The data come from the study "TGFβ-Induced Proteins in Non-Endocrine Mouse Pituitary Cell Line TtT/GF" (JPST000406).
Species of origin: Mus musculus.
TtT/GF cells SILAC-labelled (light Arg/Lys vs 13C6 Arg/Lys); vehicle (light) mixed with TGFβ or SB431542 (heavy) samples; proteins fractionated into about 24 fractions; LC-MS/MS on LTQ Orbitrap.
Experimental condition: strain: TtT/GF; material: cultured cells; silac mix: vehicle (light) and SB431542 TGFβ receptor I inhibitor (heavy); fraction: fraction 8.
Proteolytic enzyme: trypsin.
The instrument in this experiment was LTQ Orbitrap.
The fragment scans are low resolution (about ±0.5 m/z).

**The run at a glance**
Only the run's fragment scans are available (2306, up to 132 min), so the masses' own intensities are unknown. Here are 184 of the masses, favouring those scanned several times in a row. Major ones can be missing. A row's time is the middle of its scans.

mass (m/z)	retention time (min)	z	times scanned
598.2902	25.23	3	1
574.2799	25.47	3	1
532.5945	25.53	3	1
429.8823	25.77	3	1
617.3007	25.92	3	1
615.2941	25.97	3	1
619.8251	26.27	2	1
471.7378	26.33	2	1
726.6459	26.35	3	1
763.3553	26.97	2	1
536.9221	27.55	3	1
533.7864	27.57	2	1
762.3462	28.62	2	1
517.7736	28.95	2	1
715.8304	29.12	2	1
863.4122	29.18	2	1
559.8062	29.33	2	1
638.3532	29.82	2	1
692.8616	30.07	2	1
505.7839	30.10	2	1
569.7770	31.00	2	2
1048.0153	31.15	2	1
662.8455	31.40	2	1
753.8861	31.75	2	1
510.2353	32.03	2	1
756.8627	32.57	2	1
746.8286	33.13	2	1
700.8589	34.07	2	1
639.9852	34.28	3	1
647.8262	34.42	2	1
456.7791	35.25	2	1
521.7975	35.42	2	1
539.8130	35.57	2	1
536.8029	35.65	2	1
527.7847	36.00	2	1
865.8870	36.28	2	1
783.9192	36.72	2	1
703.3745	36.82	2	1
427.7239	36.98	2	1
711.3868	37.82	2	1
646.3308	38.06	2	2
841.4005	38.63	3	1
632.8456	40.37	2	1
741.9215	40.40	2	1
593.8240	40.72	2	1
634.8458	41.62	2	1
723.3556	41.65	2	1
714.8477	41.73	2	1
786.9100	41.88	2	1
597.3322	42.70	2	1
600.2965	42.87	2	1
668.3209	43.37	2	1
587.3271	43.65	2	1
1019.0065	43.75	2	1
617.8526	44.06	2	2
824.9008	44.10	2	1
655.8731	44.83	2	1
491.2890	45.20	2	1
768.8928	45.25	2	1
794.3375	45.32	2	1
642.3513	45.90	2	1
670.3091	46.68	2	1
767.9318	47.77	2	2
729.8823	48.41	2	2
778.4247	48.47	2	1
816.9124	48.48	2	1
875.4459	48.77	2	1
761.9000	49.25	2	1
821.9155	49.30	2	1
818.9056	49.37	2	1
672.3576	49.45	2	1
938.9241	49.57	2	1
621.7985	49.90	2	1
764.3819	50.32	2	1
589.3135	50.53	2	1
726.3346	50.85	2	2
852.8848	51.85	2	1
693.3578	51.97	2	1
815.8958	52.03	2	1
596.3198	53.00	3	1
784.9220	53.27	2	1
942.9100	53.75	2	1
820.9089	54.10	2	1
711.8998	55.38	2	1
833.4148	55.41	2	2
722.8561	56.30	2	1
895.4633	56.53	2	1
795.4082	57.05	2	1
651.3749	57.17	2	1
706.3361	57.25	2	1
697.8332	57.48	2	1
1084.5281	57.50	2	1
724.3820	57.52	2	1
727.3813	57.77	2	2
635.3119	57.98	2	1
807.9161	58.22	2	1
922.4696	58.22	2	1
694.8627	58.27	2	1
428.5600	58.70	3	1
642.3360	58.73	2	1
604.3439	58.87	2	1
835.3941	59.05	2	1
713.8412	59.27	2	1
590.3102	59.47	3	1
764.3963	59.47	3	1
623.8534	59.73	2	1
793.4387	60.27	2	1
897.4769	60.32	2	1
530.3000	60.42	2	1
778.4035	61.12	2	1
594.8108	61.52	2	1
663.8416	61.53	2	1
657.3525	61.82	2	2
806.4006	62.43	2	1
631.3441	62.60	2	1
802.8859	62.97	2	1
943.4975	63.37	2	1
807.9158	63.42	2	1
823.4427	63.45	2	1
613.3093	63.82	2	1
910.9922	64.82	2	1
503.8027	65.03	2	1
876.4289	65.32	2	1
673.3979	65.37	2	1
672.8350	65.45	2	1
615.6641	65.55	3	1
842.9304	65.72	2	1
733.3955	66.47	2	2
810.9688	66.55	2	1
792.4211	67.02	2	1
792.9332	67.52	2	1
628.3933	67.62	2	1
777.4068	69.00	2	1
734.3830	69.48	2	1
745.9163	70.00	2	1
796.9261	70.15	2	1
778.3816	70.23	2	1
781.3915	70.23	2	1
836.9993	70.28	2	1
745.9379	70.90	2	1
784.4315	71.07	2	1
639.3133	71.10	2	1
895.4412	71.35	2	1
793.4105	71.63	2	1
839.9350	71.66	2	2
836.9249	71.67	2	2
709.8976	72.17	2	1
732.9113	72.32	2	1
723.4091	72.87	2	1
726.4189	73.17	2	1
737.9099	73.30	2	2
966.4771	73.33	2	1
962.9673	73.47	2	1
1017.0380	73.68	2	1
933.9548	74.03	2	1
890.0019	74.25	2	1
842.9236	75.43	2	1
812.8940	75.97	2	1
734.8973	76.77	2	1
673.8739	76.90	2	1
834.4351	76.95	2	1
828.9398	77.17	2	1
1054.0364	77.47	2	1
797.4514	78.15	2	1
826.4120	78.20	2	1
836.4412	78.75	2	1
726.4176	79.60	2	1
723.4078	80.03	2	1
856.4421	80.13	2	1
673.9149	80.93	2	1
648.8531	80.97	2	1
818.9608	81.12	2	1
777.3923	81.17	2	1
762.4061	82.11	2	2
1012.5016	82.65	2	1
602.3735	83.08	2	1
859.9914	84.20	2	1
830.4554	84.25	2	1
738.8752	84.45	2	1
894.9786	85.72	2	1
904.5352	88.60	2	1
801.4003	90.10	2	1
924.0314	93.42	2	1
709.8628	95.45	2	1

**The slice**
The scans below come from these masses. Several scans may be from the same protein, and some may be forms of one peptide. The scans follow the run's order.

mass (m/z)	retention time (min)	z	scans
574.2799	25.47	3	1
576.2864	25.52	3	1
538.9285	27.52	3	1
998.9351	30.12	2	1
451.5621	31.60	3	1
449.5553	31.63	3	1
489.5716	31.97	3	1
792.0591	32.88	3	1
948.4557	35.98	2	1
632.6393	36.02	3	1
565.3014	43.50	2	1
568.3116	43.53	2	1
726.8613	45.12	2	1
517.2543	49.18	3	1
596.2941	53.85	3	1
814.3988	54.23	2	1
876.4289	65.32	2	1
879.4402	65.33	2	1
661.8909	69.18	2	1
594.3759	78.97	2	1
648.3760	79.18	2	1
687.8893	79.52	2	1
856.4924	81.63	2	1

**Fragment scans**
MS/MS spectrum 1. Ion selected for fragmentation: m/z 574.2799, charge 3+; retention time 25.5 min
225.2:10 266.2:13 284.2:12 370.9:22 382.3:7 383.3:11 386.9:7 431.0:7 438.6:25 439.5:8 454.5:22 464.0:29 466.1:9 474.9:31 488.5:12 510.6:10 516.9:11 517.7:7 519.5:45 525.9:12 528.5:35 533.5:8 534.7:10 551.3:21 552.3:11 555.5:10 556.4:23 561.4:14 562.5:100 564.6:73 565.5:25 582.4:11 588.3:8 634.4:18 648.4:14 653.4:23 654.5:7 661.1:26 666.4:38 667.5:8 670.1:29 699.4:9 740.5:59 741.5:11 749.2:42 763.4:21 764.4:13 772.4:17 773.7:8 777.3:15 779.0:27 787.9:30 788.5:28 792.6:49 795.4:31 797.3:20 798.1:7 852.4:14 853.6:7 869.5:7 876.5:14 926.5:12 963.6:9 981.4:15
Identified fragments: 225.2 -> b_2+ | 266.2 -> y_2-H2O+ | 284.2 -> y_2+ | 370.9 -> y_7++ | 383.3 -> y_3+ | 454.5 -> y_4+ | 464.0 -> y_9++ | 519.5 -> y_10-H2O++ | 525.9 -> b_10-H2O++ or b_15+++ | 528.5 -> y_10++ | 534.7 -> b_10++ | 551.3 -> b_5+ | 561.4 -> b_11-H2O++ | 582.4 -> y_5+ | 634.4 -> b_12++ | 648.4 -> b_6-H2O+ | 653.4 -> y_6+ | 654.5 -> y_6+ isotope | 661.1 -> b_13-H2O++ | 666.4 -> b_6+ | 667.5 -> b_6+ isotope | 670.1 -> b_13++ | 699.4 -> y_13++ | 740.5 -> y_7+ | 741.5 -> y_7+ isotope | 749.2 -> y_14++ | 779.0 -> b_15-H2O++ | 787.9 -> b_15++ | 792.6 -> y_15++ | 795.4 -> b_7+ | 852.4 -> b_8+ | 853.6 -> b_8+ isotope | 869.5 -> y_8+ | 926.5 -> y_9+ | 981.4 -> b_9+
Possible identities:
* HSVNLDEGESAQAVHK - almost certain, 99%

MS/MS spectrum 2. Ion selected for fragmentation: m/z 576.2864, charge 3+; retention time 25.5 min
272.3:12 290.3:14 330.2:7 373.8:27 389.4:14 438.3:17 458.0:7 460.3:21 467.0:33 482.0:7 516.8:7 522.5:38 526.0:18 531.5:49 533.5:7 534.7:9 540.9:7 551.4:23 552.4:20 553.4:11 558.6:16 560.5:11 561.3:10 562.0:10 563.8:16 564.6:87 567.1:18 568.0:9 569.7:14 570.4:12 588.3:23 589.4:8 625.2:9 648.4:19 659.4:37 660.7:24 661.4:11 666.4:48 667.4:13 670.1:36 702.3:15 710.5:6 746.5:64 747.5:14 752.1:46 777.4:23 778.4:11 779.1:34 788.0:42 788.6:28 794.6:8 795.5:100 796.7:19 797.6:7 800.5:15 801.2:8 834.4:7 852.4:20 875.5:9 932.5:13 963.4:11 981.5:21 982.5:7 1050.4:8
Compared with scan 1, this peptide measures about 6.02 Da heavier. Shared peaks include scan 1's b_5+, b_6+, b_8+, b_9+, b_10++, b_13++ and b_15++. Shifted by that mass: that scan's y_2+ to 290.3, y_3+ to 389.4, y_4+ to 460.3, y_5+ to 588.3, y_6+ to 659.4.
Identified fragments: 290.3 -> y_2+ | 330.2 -> y_6++ | 373.8 -> y_7++ | 389.4 -> y_3+ | 438.3 -> b_4+ or y_8++ | 460.3 -> y_4+ | 467.0 -> y_9++ | 526.0 -> b_10-H2O++ or b_15+++ | 531.5 -> y_10++ | 533.5 -> b_5-H2O+ | 534.7 -> b_10++ | 551.4 -> b_5+ | 561.3 -> b_11-H2O++ | 588.3 -> y_5+ | 589.4 -> y_5+ isotope | 648.4 -> b_6-H2O+ | 659.4 -> y_6+ | 666.4 -> b_6+ | 667.4 -> b_6+ isotope | 670.1 -> b_13++ | 702.3 -> y_13++ | 710.5 -> b_14-H2O++ | 746.5 -> y_7+ | 747.5 -> y_7+ isotope | 752.1 -> y_14++ | 777.4 -> b_7-H2O+ | 779.1 -> b_15-H2O++ | 788.0 -> b_15++ | 795.5 -> y_15++ | 834.4 -> b_8-H2O+ | 852.4 -> b_8+ | 875.5 -> y_8+ | 932.5 -> y_9+ | 981.5 -> b_9+ | 982.5 -> b_9+ isotope | 1050.4 -> b_10-H2O+
Possible identities:
* HSVNLDEGESAQAVHK[Label:13C(6)] - almost certain, 99%

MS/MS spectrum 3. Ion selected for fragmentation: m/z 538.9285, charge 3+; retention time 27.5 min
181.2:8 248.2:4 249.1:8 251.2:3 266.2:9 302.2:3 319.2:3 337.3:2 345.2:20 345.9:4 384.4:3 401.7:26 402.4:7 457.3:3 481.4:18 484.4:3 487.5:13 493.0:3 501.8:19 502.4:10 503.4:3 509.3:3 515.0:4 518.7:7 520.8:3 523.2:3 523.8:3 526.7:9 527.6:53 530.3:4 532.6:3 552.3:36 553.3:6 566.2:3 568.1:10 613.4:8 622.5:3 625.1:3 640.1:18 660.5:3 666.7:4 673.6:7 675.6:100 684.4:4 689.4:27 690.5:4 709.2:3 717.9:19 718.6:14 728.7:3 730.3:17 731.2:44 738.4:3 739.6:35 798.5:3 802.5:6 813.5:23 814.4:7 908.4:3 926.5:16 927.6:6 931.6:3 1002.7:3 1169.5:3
Identified fragments: 181.2 -> y_1+ | 248.2 -> b_2-H2O+ | 249.1 -> b_2-NH3+ | 266.2 -> b_2+ | 319.2 -> b_3-H2O+ | 337.3 -> b_3+ | 345.2 -> y_6++ | 401.7 -> y_7++ | 481.4 -> y_4+ | 484.4 -> b_4+ | 487.5 -> y_13-H2O+++ | 501.8 -> y_9++ | 552.3 -> y_5+ | 553.3 -> y_5+ isotope | 568.1 -> b_10++ | 613.4 -> b_5+ | 625.1 -> b_11++ | 640.1 -> y_11++ | 660.5 -> b_12++ | 675.6 -> y_12++ | 684.4 -> b_6+ | 689.4 -> y_6+ | 690.5 -> y_6+ isotope | 717.9 -> b_13++ | 739.6 -> y_13++ | 802.5 -> y_7+ | 813.5 -> b_7+ | 814.4 -> b_7+ isotope | 926.5 -> b_8+ | 927.6 -> b_8+ isotope | 931.6 -> y_8+ | 1002.7 -> y_9+
Possible identities:
* HQAFEAELHANADR[Label:13C(6)] - almost certain, 99%

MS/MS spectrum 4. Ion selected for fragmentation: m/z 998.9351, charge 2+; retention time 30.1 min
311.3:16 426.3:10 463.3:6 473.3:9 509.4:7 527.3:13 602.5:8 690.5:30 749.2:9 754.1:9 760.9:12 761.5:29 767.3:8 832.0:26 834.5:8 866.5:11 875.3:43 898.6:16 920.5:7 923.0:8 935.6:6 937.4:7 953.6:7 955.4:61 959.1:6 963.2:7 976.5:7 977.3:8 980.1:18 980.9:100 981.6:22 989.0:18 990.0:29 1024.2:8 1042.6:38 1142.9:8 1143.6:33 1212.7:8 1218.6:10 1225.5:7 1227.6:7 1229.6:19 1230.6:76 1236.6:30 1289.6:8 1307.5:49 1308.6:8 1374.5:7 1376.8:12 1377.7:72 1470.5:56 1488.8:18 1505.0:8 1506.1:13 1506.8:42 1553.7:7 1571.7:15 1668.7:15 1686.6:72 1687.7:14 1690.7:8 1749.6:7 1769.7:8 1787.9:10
Identified fragments: 311.3 -> y_3+ | 426.3 -> y_4+ | 463.3 -> a_5+ | 473.3 -> b_5-H2O+ | 509.4 -> y_5-H2O+ | 527.3 -> y_5+ | 690.5 -> y_6+ | 749.2 -> b_7-H2O+ | 754.1 -> y_14++ | 761.5 -> y_7+ | 767.3 -> b_7+ | 832.0 -> y_16++ | 866.5 -> y_17-H2O++ | 875.3 -> y_17++ | 898.6 -> y_8+ | 923.0 -> b_18++ | 955.4 -> y_9+ or b_9+ | 990.0 -> prec-H2O++ | 1042.6 -> y_10+ | 1143.6 -> y_11+ | 1212.7 -> y_12-H2O+ | 1218.6 -> b_12-H2O+ | 1230.6 -> y_12+ | 1236.6 -> b_12+ | 1289.6 -> b_13-H2O+ | 1307.5 -> b_13+ | 1308.6 -> b_13+ isotope | 1377.7 -> y_13+ | 1470.5 -> b_14+ | 1488.8 -> y_14-H2O+ | 1506.8 -> y_14+ | 1553.7 -> b_15-H2O+ | 1571.7 -> b_15+ | 1668.7 -> b_16-H2O+ | 1686.6 -> b_16+ | 1687.7 -> b_16+ isotope | 1769.7 -> b_17-H2O+ | 1787.9 -> b_17+
Possible identities:
* SC[Carbamidomethyl]SGVEFSTSGHAYTDTGK[Label:13C(6)] - almost certain, 99%

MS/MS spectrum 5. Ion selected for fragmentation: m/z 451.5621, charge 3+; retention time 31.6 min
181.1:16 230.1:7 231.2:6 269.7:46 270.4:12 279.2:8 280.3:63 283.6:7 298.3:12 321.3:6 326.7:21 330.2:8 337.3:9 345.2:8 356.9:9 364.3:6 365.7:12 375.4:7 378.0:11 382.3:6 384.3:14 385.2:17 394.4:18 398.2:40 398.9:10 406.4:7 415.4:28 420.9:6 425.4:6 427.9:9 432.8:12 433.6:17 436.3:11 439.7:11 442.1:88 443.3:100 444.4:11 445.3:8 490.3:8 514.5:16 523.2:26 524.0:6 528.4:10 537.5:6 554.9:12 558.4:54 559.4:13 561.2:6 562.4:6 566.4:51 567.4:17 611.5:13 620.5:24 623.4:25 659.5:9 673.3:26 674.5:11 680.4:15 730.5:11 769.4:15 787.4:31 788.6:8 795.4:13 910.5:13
Identified fragments: 181.1 -> y_1+ | 280.3 -> y_2+ | 337.3 -> y_5++ | 365.7 -> y_6++ | 382.3 -> b_3+ | 394.4 -> y_7++ | 398.2 -> b_8++ | 443.3 -> y_3+ | 444.4 -> y_3+ isotope | 528.4 -> b_10-H2O++ | 537.5 -> b_10++ | 554.9 -> y_10++ | 558.4 -> y_4+ | 559.4 -> y_4+ isotope | 566.4 -> b_5+ | 567.4 -> b_5+ isotope | 620.5 -> y_11++ | 623.4 -> b_6+ | 673.3 -> y_5+ | 674.5 -> y_5+ isotope | 680.4 -> b_7+ | 730.5 -> y_6+ | 769.4 -> y_7-H2O+ | 787.4 -> y_7+ | 788.6 -> y_7+ isotope | 795.4 -> b_8+ | 910.5 -> b_9+
Possible identities:
* LMHAIGGDDYVR[Label:13C(6)] - almost certain, 99%

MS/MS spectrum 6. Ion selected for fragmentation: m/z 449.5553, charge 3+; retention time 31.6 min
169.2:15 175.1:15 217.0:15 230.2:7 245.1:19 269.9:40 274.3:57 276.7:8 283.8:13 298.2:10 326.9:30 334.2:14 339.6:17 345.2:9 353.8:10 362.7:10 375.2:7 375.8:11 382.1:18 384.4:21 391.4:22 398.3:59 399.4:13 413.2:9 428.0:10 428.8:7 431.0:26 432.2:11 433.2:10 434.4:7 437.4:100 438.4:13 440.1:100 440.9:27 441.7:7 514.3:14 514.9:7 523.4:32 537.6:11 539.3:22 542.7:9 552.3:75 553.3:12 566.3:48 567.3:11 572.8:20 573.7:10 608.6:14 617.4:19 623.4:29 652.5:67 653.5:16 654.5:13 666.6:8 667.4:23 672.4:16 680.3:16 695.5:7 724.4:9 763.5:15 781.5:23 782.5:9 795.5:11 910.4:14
Against scan 5, this peptide measures about 6.02 Da lighter. Recurring here: that scan's b_3+, b_5+, b_6+, b_7+, b_8+, b_8++, b_9+ and b_10++. Shifted by that mass: scan 5's y_1+ to 175.1, y_2+ to 274.3, y_3+ to 437.4, y_4+ to 552.3, y_5+ to 667.4.
Identified fragments: 175.1 -> y_1+ | 245.1 -> b_2+ | 274.3 -> y_2+ | 276.7 -> y_4++ | 283.8 -> b_5++ | 334.2 -> y_5++ | 362.7 -> y_6++ | 382.1 -> b_3+ | 391.4 -> y_7++ | 398.3 -> b_8++ | 437.4 -> y_3+ | 438.4 -> y_3+ isotope | 537.6 -> b_10++ | 552.3 -> y_4+ | 553.3 -> y_4+ isotope | 566.3 -> b_5+ | 567.3 -> b_5+ isotope | 617.4 -> y_11++ | 623.4 -> b_6+ | 667.4 -> y_5+ | 680.3 -> b_7+ | 724.4 -> y_6+ | 781.5 -> y_7+ | 782.5 -> y_7+ isotope | 795.5 -> b_8+ | 910.4 -> b_9+
Possible identities:
* LMHAIGGDDYVR - almost certain, 99%

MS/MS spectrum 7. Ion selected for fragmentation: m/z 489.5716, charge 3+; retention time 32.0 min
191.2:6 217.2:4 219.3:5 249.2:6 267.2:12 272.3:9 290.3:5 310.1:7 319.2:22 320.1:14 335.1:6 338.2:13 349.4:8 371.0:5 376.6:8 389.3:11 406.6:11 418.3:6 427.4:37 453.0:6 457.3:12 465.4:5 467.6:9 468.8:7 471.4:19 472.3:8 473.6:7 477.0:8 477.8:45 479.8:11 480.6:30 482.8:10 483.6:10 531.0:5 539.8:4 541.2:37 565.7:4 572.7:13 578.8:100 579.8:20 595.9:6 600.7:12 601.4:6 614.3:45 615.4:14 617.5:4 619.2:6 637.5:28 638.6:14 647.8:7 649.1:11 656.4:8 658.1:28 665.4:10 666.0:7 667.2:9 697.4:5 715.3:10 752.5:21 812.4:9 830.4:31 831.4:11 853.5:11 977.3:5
Identified fragments: 249.2 -> b_2-H2O+ | 267.2 -> b_2+ | 272.3 -> y_2-H2O+ | 290.3 -> y_2+ | 310.1 -> a_3+ | 319.2 -> y_5++ | 338.2 -> b_3+ | 349.4 -> b_6-H2O++ | 389.3 -> y_3+ | 418.3 -> y_7-H2O++ | 427.4 -> y_7++ | 457.3 -> a_4+ | 482.8 -> y_8-H2O++ | 483.6 -> prec-H2O+++ | 539.8 -> b_9++ | 600.7 -> y_10++ | 614.3 -> b_5+ | 615.4 -> b_5+ isotope | 637.5 -> y_5+ | 638.6 -> y_5+ isotope | 656.4 -> y_11-H2O++ | 658.1 -> b_11++ | 665.4 -> y_11++ | 697.4 -> b_6-H2O+ | 715.3 -> b_6+ | 752.5 -> y_6+ | 812.4 -> b_7-H2O+ | 830.4 -> b_7+ | 831.4 -> b_7+ isotope | 853.5 -> y_7+ | 977.3 -> b_8+
Possible identities:
* HEAFETDFTVHK[Label:13C(6)] - almost certain, 99%

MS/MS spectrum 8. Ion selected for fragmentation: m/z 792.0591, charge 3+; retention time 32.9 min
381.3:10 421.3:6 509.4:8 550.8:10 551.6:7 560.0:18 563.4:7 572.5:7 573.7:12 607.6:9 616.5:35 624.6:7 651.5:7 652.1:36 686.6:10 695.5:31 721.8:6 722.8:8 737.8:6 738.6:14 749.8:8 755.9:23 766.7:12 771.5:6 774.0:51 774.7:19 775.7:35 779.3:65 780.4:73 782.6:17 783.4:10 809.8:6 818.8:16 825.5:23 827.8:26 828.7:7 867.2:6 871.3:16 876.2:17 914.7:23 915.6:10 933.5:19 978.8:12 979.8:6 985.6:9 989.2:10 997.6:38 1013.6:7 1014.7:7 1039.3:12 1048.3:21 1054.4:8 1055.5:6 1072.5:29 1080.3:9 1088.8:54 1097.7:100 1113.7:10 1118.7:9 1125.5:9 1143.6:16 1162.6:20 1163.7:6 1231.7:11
Identified fragments: 381.3 -> y_3+ | 509.4 -> y_4+ | 550.8 -> b_10-H2O++ | 560.0 -> b_10++ | 563.4 -> y_10-H2O++ | 572.5 -> y_10++ | 616.5 -> b_11++ | 624.6 -> y_5+ | 652.1 -> b_12++ | 686.6 -> b_13-H2O++ | 695.5 -> b_13++ | 738.6 -> y_6+ | 766.7 -> b_14-H2O++ | 775.7 -> b_14++ | 818.8 -> b_15++ | 825.5 -> y_7+ | 867.2 -> b_16-H2O++ | 876.2 -> b_16++ | 933.5 -> b_17++ | 985.6 -> y_8+ | 997.6 -> b_18++ | 1048.3 -> b_19++ | 1072.5 -> y_9+ | 1088.8 -> b_20-H2O++ | 1097.7 -> b_20++ | 1118.7 -> b_10+ | 1143.6 -> y_10+ | 1231.7 -> b_11+
Possible identities:
* MVR[Label:13C(6)]PNQDGTLIASC[Carbamidomethyl]SNDQTVR[Label:13C(6)] - almost certain, 99%

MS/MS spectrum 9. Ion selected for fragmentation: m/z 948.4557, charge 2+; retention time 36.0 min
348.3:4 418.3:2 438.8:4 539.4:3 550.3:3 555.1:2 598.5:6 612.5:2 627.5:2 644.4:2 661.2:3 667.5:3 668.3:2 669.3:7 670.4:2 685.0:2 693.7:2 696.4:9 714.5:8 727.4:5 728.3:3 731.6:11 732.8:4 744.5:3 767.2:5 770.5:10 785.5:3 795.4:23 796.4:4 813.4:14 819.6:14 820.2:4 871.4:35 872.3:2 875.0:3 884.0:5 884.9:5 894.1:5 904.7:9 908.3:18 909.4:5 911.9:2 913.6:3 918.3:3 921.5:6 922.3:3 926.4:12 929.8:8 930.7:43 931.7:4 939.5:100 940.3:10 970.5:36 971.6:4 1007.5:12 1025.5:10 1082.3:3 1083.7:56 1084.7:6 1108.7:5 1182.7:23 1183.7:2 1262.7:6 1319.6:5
Identified fragments: 598.5 -> y_5+ | 669.3 -> y_6+ | 670.4 -> y_6+ isotope | 696.4 -> b_6-H2O+ | 714.5 -> b_6+ | 770.5 -> y_7+ | 785.5 -> a_7+ | 795.4 -> b_7-H2O+ | 796.4 -> b_7-H2O+ isotope | 813.4 -> b_7+ | 819.6 -> y_15++ | 871.4 -> y_8+ | 872.3 -> y_8+ isotope | 884.0 -> y_16++ | 908.3 -> b_8-H2O+ | 909.4 -> b_8-H2O+ isotope | 926.4 -> b_8+ | 939.5 -> prec-H2O++ | 970.5 -> y_9+ | 971.6 -> y_9+ isotope | 1007.5 -> b_9-H2O+ | 1025.5 -> b_9+ | 1083.7 -> y_10+ | 1084.7 -> y_10+ isotope | 1108.7 -> b_10-H2O+ | 1182.7 -> y_11+ | 1183.7 -> y_11+ isotope | 1319.6 -> y_12+
Possible identities:
* EEGC[Carbamidomethyl]THVIVTTAC[Carbamidomethyl]GSLR[Label:13C(6)] - almost certain, 99%

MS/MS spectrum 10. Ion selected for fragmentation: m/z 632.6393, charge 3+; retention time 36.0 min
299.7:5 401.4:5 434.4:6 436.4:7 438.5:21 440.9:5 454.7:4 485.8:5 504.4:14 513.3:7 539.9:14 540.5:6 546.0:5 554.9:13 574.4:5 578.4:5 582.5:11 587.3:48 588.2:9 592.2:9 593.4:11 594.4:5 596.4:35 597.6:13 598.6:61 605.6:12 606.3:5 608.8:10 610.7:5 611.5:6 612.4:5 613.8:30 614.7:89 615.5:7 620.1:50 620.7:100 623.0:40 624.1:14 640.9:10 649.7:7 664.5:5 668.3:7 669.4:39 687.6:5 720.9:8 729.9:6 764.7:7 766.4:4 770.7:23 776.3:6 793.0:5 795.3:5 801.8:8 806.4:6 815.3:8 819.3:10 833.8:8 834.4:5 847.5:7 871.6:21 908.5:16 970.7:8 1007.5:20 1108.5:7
The same neutral mass as scan 9, in a different charge state and at about the same time. Recurring here: that scan's y_5+, y_6+, y_7+, y_8+ and y_9+.
Identified fragments: 436.4 -> y_8++ | 438.5 -> y_4+ | 504.4 -> b_9-H2O++ | 554.9 -> b_10-H2O++ | 592.2 -> y_11++ | 598.6 -> y_5+ | 605.6 -> b_11-H2O++ | 614.7 -> b_11++ | 669.4 -> y_6+ | 729.9 -> b_13++ | 770.7 -> y_7+ | 801.8 -> b_15++ | 871.6 -> y_8+ | 970.7 -> y_9+
Possible identities:
* EEGC[Carbamidomethyl]THVIVTTAC[Carbamidomethyl]GSLR[Label:13C(6)] - almost certain, 99%

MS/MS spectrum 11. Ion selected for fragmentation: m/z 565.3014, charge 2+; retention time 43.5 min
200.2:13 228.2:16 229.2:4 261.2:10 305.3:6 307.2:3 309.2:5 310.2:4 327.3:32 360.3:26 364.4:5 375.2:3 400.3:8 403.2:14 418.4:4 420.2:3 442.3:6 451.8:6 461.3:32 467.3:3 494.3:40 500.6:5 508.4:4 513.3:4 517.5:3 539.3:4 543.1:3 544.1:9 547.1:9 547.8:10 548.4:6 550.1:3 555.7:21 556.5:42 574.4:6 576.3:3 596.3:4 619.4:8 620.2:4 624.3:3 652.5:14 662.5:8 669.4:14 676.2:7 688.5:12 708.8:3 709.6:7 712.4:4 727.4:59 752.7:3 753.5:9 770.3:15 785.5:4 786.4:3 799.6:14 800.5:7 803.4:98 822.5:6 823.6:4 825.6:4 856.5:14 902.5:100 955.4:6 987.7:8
Identified fragments: 200.2 -> a_2+ | 228.2 -> b_2+ | 309.2 -> b_3-H2O+ | 327.3 -> b_3+ | 360.3 -> y_3+ | 442.3 -> b_4+ | 451.8 -> y_8++ | 461.3 -> y_4+ | 508.4 -> y_9++ | 539.3 -> b_5-NH3+ | 556.5 -> prec-H2O++ | 574.4 -> y_5+ | 652.5 -> b_6-NH3+ | 669.4 -> b_6+ | 688.5 -> y_6+ | 753.5 -> b_7-NH3+ | 770.3 -> b_7+ | 785.5 -> y_7-H2O+ | 803.4 -> y_7+ | 902.5 -> y_8+
Possible identities:
* NLVDNITGQR - almost certain, 99%

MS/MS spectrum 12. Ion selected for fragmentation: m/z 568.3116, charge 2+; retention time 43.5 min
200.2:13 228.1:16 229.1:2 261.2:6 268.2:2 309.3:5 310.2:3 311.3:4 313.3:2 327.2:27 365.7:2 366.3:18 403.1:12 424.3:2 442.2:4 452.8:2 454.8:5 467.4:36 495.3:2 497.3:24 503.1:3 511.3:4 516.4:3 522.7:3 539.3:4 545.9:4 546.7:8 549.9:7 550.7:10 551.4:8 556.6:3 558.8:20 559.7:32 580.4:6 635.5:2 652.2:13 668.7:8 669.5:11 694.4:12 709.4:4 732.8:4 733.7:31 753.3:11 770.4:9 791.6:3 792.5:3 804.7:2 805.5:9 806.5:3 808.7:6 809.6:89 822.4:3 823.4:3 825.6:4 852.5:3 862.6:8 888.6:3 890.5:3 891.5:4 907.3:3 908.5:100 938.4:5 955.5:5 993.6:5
Against scan 11, the neutral mass is about 6.02 Da heavier. Recurring here: scan 11's b_2+, b_3+, b_4+, b_6+ and b_7+. Moved by the same mass: that scan's y_3+ to 366.3, y_4+ to 467.4, y_5+ to 580.4, y_6+ to 694.4, y_7+ to 809.6.
Identified fragments: 200.2 -> a_2+ | 228.1 -> b_2+ | 327.2 -> b_3+ | 366.3 -> y_3+ | 424.3 -> b_4-H2O+ | 442.2 -> b_4+ | 454.8 -> y_8++ | 467.4 -> y_4+ | 511.3 -> y_9++ | 539.3 -> b_5-NH3+ | 559.7 -> prec-H2O++ | 580.4 -> y_5+ | 669.5 -> b_6+ | 694.4 -> y_6+ | 753.3 -> b_7-NH3+ | 770.4 -> b_7+ | 809.6 -> y_7+ | 890.5 -> y_8-H2O+ | 891.5 -> y_8-NH3+ | 908.5 -> y_8+ | 955.5 -> b_9+
Possible identities:
* NLVDNITGQR[Label:13C(6)] - almost certain, 99%

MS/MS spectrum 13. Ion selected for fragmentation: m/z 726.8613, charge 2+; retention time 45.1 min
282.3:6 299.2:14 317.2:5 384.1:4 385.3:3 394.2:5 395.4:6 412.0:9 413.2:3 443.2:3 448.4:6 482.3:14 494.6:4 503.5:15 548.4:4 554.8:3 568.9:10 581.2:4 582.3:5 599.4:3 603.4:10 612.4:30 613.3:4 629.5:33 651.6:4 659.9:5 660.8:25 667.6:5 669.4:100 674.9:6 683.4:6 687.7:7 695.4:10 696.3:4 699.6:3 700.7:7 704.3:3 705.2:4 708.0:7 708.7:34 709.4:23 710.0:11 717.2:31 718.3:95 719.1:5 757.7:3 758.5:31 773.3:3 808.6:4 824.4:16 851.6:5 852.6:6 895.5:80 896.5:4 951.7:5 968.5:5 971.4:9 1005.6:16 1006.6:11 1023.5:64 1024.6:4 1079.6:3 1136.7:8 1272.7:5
Identified fragments: 282.3 -> y_2+ | 299.2 -> b_3-H2O+ | 317.2 -> b_3+ | 395.4 -> y_3+ | 448.4 -> y_7++ | 482.3 -> y_4+ | 503.5 -> y_8-H2O++ | 568.9 -> y_9++ | 603.4 -> y_10-H2O++ | 612.4 -> y_5-NH3+ or y_10++ | 629.5 -> y_5+ | 669.4 -> y_11++ | 695.4 -> b_6+ | 696.3 -> b_6+ isotope | 718.3 -> prec-H2O++ | 758.5 -> y_6+ | 824.4 -> b_7+ | 895.5 -> y_7+ | 896.5 -> y_7+ isotope | 971.4 -> b_8+ | 1005.6 -> y_8-H2O+ | 1006.6 -> y_8-H2O+ isotope | 1023.5 -> y_8+ | 1024.6 -> y_8+ isotope | 1136.7 -> y_9+ | 1272.7 -> b_11+
Possible identities:
* DNSIQHEFSLTR[Label:13C(6)] - almost certain, 99%

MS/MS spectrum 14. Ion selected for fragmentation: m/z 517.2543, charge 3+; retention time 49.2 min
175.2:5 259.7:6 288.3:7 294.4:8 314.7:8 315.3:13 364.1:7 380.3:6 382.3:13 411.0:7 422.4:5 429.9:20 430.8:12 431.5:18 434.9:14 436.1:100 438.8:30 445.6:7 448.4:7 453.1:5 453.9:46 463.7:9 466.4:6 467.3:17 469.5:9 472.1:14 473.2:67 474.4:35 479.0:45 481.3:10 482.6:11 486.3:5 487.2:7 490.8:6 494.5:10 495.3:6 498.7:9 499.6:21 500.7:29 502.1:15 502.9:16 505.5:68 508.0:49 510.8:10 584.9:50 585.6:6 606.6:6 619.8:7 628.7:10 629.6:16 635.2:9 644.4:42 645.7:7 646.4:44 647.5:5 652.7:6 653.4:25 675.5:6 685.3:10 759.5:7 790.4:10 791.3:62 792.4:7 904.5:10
Identified fragments: 259.7 -> y_4++ | 294.4 -> y_2+ | 380.3 -> y_6++ | 382.3 -> b_3+ | 431.5 -> y_3+ | 436.1 -> y_10+++ | 453.1 -> b_7++ | 453.9 -> y_7++ | 479.0 -> y_11+++ | 508.0 -> b_8-H2O++ | 584.9 -> y_9++ | 644.4 -> b_5+ | 646.4 -> y_5+ | 647.5 -> y_5+ isotope | 653.4 -> y_10++ | 685.3 -> b_11++ | 759.5 -> y_6+ | 791.3 -> b_6+ | 792.4 -> b_6+ isotope | 904.5 -> b_7+
Possible identities:
* DEHFDFIQSHIR[Label:13C(6)] - almost certain, 99%

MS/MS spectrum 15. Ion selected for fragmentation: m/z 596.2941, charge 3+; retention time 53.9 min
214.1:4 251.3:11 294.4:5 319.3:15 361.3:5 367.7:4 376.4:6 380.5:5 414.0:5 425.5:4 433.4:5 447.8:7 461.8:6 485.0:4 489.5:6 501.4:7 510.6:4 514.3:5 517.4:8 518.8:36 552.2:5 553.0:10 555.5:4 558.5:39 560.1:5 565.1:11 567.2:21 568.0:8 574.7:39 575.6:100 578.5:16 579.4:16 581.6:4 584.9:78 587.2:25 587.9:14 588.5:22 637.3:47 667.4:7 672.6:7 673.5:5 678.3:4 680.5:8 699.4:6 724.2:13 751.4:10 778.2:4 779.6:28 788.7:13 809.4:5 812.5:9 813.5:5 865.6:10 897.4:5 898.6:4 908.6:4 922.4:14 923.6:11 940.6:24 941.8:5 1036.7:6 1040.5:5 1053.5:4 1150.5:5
Identified fragments: 319.3 -> y_5++ | 376.4 -> y_6++ | 433.4 -> y_7++ | 461.8 -> b_8++ | 518.8 -> b_9++ | 555.5 -> y_9++ | 558.5 -> y_14+++ | 567.2 -> b_10-H2O++ or b_10-NH3++ | 575.6 -> b_10++ | 637.3 -> y_5+ | 667.4 -> y_11++ | 678.3 -> b_6+ | 724.2 -> y_12++ | 751.4 -> y_6+ | 779.6 -> y_13-H2O++ | 788.7 -> y_13++ | 809.4 -> b_7+ | 865.6 -> y_7+ | 922.4 -> b_8+ | 923.6 -> b_8+ isotope | 1036.7 -> b_9+ | 1150.5 -> b_10+
Possible identities:
* NPEISHMLNNPDIMR[Label:13C(6)] - almost certain, 99%

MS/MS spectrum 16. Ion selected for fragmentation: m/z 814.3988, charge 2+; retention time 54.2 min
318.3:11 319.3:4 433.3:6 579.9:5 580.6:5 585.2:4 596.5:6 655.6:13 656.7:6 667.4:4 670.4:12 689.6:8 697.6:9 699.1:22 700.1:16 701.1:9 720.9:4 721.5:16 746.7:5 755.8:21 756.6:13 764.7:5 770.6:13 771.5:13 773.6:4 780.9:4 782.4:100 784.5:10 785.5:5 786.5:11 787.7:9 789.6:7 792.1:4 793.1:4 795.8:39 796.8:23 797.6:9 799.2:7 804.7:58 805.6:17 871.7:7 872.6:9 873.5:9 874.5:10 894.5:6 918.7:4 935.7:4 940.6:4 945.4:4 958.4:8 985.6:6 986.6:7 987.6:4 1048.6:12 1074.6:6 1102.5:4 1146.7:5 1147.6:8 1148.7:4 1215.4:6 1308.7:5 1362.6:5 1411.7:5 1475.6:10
Identified fragments: 318.3 -> b_3+ | 596.5 -> y_5-NH3+ | 670.4 -> y_6+ | 721.5 -> y_12++ | 918.7 -> y_8-NH3+ | 935.7 -> y_8+ | 958.4 -> b_8+ | 1048.6 -> y_9+ | 1102.5 -> b_10+ | 1146.7 -> y_10-NH3+ | 1215.4 -> b_11+ | 1362.6 -> b_12+ | 1475.6 -> b_13+
Possible identities:
* GEMM[Oxidation]DLQHGSLFLK[Label:13C(6)] - highly likely, 90%
* GEM[Oxidation]MDLQHGSLFLK[Label:13C(6)] - less likely, 5%
The peaks do not settle the modification site.

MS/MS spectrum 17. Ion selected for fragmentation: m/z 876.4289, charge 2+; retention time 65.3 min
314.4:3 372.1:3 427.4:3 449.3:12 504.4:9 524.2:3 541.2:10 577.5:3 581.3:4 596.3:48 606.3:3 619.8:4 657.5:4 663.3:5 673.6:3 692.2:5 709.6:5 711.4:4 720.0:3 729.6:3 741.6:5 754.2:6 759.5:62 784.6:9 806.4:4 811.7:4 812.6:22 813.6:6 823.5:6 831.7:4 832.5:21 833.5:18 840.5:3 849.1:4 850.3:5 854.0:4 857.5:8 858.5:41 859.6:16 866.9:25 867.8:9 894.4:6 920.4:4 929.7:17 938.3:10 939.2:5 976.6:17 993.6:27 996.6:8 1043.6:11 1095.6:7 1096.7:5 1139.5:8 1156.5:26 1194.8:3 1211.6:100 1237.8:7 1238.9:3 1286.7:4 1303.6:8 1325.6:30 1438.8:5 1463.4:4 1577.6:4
Identified fragments: 314.4 -> b_3+ | 427.4 -> b_4+ | 449.3 -> y_3+ | 524.2 -> b_5-NH3+ | 541.2 -> b_5+ | 596.3 -> y_4+ | 606.3 -> y_10++ | 663.3 -> y_11++ | 709.6 -> b_7+ | 720.0 -> y_12++ | 759.5 -> y_5+ | 784.6 -> y_13++ | 806.4 -> b_8-NH3+ | 823.5 -> b_8+ | 840.5 -> y_6-H2O+ | 858.5 -> y_6+ | 859.6 -> y_6+ isotope | 894.4 -> b_9+ | 929.7 -> y_7+ | 976.6 -> b_10-NH3+ | 993.6 -> b_10+ | 1043.6 -> y_8+ | 1139.5 -> b_11-NH3+ | 1156.5 -> b_11+ | 1211.6 -> y_10+ | 1286.7 -> b_12-NH3+ | 1303.6 -> b_12+ | 1325.6 -> y_11+ | 1438.8 -> y_12+ | 1577.6 -> b_14+
Possible identities:
* AIELNPANAVYFC[Carbamidomethyl]NR - almost certain, 99%

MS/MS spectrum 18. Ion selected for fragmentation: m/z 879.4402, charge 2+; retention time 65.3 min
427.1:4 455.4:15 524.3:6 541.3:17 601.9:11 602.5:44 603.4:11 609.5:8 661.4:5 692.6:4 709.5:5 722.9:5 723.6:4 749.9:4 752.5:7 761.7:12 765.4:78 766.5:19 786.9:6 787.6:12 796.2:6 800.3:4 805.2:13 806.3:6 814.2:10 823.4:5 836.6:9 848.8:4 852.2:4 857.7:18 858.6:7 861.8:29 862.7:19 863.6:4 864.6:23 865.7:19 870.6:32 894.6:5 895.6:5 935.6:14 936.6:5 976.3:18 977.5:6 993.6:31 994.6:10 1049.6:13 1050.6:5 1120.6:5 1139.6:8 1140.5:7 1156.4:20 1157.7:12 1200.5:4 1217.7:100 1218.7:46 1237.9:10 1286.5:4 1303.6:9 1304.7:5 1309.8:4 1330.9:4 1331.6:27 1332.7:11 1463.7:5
Compared with scan 17, this peptide measures about 6.02 Da heavier. Shared peaks include that scan's b_4+, b_5+, b_7+, b_8+, b_9+, b_10+, b_11+ and b_12+. Shifted by that mass: that scan's y_3+ to 455.4, y_4+ to 602.5, y_5+ to 765.4, y_6+ to 864.6, y_7+ to 935.6.
Identified fragments: 427.1 -> b_4+ | 455.4 -> y_3+ | 524.3 -> b_5-NH3+ | 541.3 -> b_5+ | 602.5 -> y_4+ | 603.4 -> y_4+ isotope | 609.5 -> y_10++ | 709.5 -> b_7+ | 722.9 -> y_12++ | 765.4 -> y_5+ | 766.5 -> y_5+ isotope | 787.6 -> y_13++ | 823.4 -> b_8+ | 864.6 -> y_6+ | 870.6 -> prec-H2O++ | 894.6 -> b_9+ | 935.6 -> y_7+ | 936.6 -> y_7+ isotope | 993.6 -> b_10+ | 994.6 -> b_10+ isotope | 1049.6 -> y_8+ | 1050.6 -> y_8+ isotope | 1120.6 -> y_9+ | 1139.6 -> b_11-NH3+ | 1140.5 -> b_11-NH3+ isotope | 1156.4 -> b_11+ | 1217.7 -> y_10+ | 1218.7 -> y_10+ isotope | 1303.6 -> b_12+ | 1304.7 -> b_12+ isotope | 1331.6 -> y_11+ | 1332.7 -> y_11+ isotope | 1463.7 -> b_13+
Possible identities:
* AIELNPANAVYFC[Carbamidomethyl]NR[Label:13C(6)] - almost certain, 99%

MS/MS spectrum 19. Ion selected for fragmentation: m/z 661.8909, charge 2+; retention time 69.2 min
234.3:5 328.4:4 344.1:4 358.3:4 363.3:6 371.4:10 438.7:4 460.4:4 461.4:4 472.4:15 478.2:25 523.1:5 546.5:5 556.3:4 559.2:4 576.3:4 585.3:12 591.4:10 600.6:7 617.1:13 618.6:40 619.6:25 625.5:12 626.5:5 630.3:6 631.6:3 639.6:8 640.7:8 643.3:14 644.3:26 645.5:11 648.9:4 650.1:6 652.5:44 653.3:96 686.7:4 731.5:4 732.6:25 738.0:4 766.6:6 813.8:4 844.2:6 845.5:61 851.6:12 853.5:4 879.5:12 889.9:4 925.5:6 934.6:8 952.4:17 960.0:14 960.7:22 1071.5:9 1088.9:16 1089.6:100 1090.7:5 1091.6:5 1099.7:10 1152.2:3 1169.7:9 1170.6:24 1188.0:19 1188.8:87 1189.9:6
Identified fragments: 234.3 -> b_2+ | 363.3 -> b_3+ | 371.4 -> y_3+ | 460.4 -> b_4-H2O+ | 461.4 -> b_4-NH3+ | 472.4 -> y_4+ | 478.2 -> b_4+ | 585.3 -> y_5+ | 591.4 -> b_5+ | 653.3 -> prec-H2O++ | 732.6 -> y_6+ | 845.5 -> y_7+ | 851.6 -> b_7+ | 934.6 -> b_8-H2O+ | 952.4 -> b_8+ | 960.7 -> y_8+ | 1089.6 -> y_9+ | 1090.7 -> y_9+ isotope | 1099.7 -> b_9+ | 1170.6 -> b_10+ | 1188.8 -> y_10+ | 1189.9 -> y_10+ isotope
Possible identities:
* K[Label:13C(6)]VEDLFLTFAK[Label:13C(6)] - almost certain, 99%

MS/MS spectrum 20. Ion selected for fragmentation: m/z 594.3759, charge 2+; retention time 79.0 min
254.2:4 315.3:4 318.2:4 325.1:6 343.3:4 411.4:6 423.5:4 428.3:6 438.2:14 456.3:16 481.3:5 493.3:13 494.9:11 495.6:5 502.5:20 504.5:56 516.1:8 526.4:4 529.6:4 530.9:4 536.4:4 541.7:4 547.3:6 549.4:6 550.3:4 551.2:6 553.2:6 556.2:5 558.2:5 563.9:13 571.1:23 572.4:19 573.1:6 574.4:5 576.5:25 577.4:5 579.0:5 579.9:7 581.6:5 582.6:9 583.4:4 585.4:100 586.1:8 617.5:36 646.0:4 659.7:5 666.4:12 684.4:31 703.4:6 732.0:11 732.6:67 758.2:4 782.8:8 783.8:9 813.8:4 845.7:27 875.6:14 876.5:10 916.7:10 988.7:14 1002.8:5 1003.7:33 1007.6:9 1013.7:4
Identified fragments: 254.2 -> b_3-H2O+ | 315.3 -> a_4+ | 325.1 -> b_4-H2O+ | 343.3 -> b_4+ | 423.5 -> y_7++ | 438.2 -> b_5-H2O+ | 456.3 -> b_5+ | 502.5 -> y_9++ | 504.5 -> y_4+ | 553.2 -> b_6-H2O+ | 571.1 -> b_6+ | 585.4 -> prec-H2O++ | 617.5 -> y_5+ | 666.4 -> b_7-H2O+ | 684.4 -> b_7+ | 732.6 -> y_6+ | 845.7 -> y_7+ | 916.7 -> y_8+ | 1003.7 -> y_9+ | 1007.6 -> b_10+
Possible identities:
* LASALDLPLLR[Label:13C(6)] - almost certain, 99%

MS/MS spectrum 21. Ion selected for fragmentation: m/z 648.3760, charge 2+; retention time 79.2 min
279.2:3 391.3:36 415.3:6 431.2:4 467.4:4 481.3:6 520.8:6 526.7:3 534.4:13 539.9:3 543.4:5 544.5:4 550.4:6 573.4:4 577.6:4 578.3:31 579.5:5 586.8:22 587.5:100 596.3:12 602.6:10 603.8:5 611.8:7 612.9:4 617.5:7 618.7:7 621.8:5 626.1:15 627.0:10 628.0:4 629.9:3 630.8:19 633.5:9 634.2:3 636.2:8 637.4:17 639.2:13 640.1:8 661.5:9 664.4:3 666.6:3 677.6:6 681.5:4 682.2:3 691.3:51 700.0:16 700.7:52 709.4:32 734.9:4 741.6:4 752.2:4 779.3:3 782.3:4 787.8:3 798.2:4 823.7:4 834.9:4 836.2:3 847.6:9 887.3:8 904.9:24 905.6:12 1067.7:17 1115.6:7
Identified fragments: 391.3 -> y_3+ | 431.2 -> b_4-H2O+ | 534.4 -> y_9++ | 578.3 -> b_5-H2O+ | 579.5 -> b_5-H2O+ isotope | 587.5 -> y_5+ | 596.3 -> b_5+ | 639.2 -> prec-H2O++ | 681.5 -> a_6+ | 700.7 -> y_6+ | 709.4 -> b_6+ | 847.6 -> y_7+ | 904.9 -> y_8+ | 905.6 -> b_8+ | 1067.7 -> y_9+ | 1115.6 -> b_10+
Possible identities:
* EVYGFLPVPLR[Label:13C(6)] - almost certain, 99%

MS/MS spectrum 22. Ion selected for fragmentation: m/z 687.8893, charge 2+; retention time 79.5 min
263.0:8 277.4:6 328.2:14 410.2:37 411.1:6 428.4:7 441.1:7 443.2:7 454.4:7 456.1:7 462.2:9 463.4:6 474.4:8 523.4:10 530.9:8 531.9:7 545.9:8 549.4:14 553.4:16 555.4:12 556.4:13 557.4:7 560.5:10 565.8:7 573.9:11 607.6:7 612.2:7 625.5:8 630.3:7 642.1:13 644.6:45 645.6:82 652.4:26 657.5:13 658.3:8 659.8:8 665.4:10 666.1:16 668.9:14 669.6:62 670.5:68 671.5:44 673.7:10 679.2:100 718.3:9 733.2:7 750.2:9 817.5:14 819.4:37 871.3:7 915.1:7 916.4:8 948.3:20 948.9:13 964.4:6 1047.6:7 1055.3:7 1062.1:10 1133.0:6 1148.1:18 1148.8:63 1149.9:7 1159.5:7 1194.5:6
Identified fragments: 328.2 -> y_2+ | 410.2 -> y_6++ | 555.4 -> y_4+ | 556.4 -> b_5+ | 657.5 -> b_6+ | 679.2 -> prec-H2O++ | 718.3 -> y_5+ | 819.4 -> y_6+ | 916.4 -> b_8-H2O+ | 1047.6 -> b_9+ | 1148.8 -> y_9+ | 1149.9 -> y_9+ isotope
Possible identities:
* IISLETYNLFR[Label:13C(6)] - almost certain, 99%

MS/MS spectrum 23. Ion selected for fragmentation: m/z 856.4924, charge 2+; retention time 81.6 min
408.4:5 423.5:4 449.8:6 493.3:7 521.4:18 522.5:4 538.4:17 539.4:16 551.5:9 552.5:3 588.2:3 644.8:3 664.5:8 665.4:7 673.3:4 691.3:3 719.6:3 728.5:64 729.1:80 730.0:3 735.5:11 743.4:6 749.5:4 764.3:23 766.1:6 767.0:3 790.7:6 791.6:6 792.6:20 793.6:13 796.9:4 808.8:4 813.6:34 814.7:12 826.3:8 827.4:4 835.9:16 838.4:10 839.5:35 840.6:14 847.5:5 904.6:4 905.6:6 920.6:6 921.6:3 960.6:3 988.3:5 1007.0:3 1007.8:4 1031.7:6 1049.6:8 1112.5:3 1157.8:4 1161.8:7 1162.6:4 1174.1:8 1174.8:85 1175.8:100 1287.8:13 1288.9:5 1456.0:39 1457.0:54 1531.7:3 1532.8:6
Identified fragments: 408.4 -> b_5-NH3+ | 521.4 -> b_6-NH3+ | 522.5 -> b_6-NH3+ isotope | 538.4 -> b_6+ | 551.5 -> y_4+ | 552.5 -> y_4+ isotope | 664.5 -> y_5+ | 728.5 -> y_14++ | 735.5 -> y_6+ | 764.3 -> y_15++ | 792.6 -> y_7+ | 793.6 -> y_7+ isotope | 905.6 -> y_8+ | 920.6 -> b_10+ | 921.6 -> b_10+ isotope | 960.6 -> b_11-NH3+ | 1031.7 -> b_12-NH3+ | 1157.8 -> y_11-NH3+ | 1161.8 -> b_13+ | 1174.8 -> y_11+ | 1287.8 -> y_12+ | 1288.9 -> y_12+ isotope | 1456.0 -> y_14+
Possible identities:
* NAAPALPATLGALEQLR[Label:13C(6)] - almost certain, 99%

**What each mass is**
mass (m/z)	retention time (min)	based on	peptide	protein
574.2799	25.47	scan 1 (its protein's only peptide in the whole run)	HSVNLDEGESAQAVHK	Mki67 (rests on one peptide)
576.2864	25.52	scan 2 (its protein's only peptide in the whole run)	HSVNLDEGESAQAVHK[Label:13C(6)]	Mki67 (rests on one peptide)
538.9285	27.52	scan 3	HQAFEAELHANADR[Label:13C(6)]	Sptan1
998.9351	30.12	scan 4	SC[Carbamidomethyl]SGVEFSTSGHAYTDTGK[Label:13C(6)]	Vdac3
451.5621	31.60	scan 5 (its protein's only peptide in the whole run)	LMHAIGGDDYVR[Label:13C(6)]	Pcyox1 (rests on one peptide)
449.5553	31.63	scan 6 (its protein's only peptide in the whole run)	LMHAIGGDDYVR	Pcyox1 (rests on one peptide)
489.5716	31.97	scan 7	HEAFETDFTVHK[Label:13C(6)]	Sptan1
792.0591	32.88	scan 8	MVR[Label:13C(6)]PNQDGTLIASC[Carbamidomethyl]SNDQTVR[Label:13C(6)]	Pafah1b1
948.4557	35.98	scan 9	EEGC[Carbamidomethyl]THVIVTTAC[Carbamidomethyl]GSLR[Label:13C(6)]	Mtap
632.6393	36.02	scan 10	EEGC[Carbamidomethyl]THVIVTTAC[Carbamidomethyl]GSLR[Label:13C(6)]	Mtap
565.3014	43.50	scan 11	NLVDNITGQR	Plec
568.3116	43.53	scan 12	NLVDNITGQR[Label:13C(6)]	Plec
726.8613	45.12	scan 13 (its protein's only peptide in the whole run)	DNSIQHEFSLTR[Label:13C(6)]	Thy1 (rests on one peptide)
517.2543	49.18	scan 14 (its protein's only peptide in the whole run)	DEHFDFIQSHIR[Label:13C(6)]	Dync1li1 (rests on one peptide)
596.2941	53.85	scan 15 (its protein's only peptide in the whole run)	NPEISHMLNNPDIMR[Label:13C(6)]	Ubqln1 (rests on one peptide)
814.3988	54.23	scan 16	GEMM[Oxidation]DLQHGSLFLK[Label:13C(6)] (site uncertain)	Ldha
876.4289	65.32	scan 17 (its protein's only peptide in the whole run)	AIELNPANAVYFC[Carbamidomethyl]NR	Sgta (rests on one peptide)
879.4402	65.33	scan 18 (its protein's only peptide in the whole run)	AIELNPANAVYFC[Carbamidomethyl]NR[Label:13C(6)]	Sgta (rests on one peptide)
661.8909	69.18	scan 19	K[Label:13C(6)]VEDLFLTFAK[Label:13C(6)]	Sptan1
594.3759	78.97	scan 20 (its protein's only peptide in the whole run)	LASALDLPLLR[Label:13C(6)]	Washc5 (rests on one peptide)
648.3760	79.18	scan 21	EVYGFLPVPLR[Label:13C(6)]	Colgalt1
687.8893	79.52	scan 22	IISLETYNLFR[Label:13C(6)]	Plec
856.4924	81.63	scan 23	NAAPALPATLGALEQLR[Label:13C(6)]	Colgalt1

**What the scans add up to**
- Scans 3, 7 and 19: 3 peptides of Spectrin alpha chain, non-erythrocytic 1 (Sptan1, P16546). These scans cover residues 1592-1605, 1912-1923 and 2088-2098 of its 2472 residues.
- Scans 11, 12 and 22: 2 peptides of Plectin (Plec, Q9QXS1). These scans cover residues 3801-3811 and 4445-4454 of its 4691 residues.
- Scans 21 and 23: 2 peptides of Procollagen galactosyltransferase 1 (Colgalt1, Q8K297). These scans cover residues 57-73 and 281-291 of its 617 residues.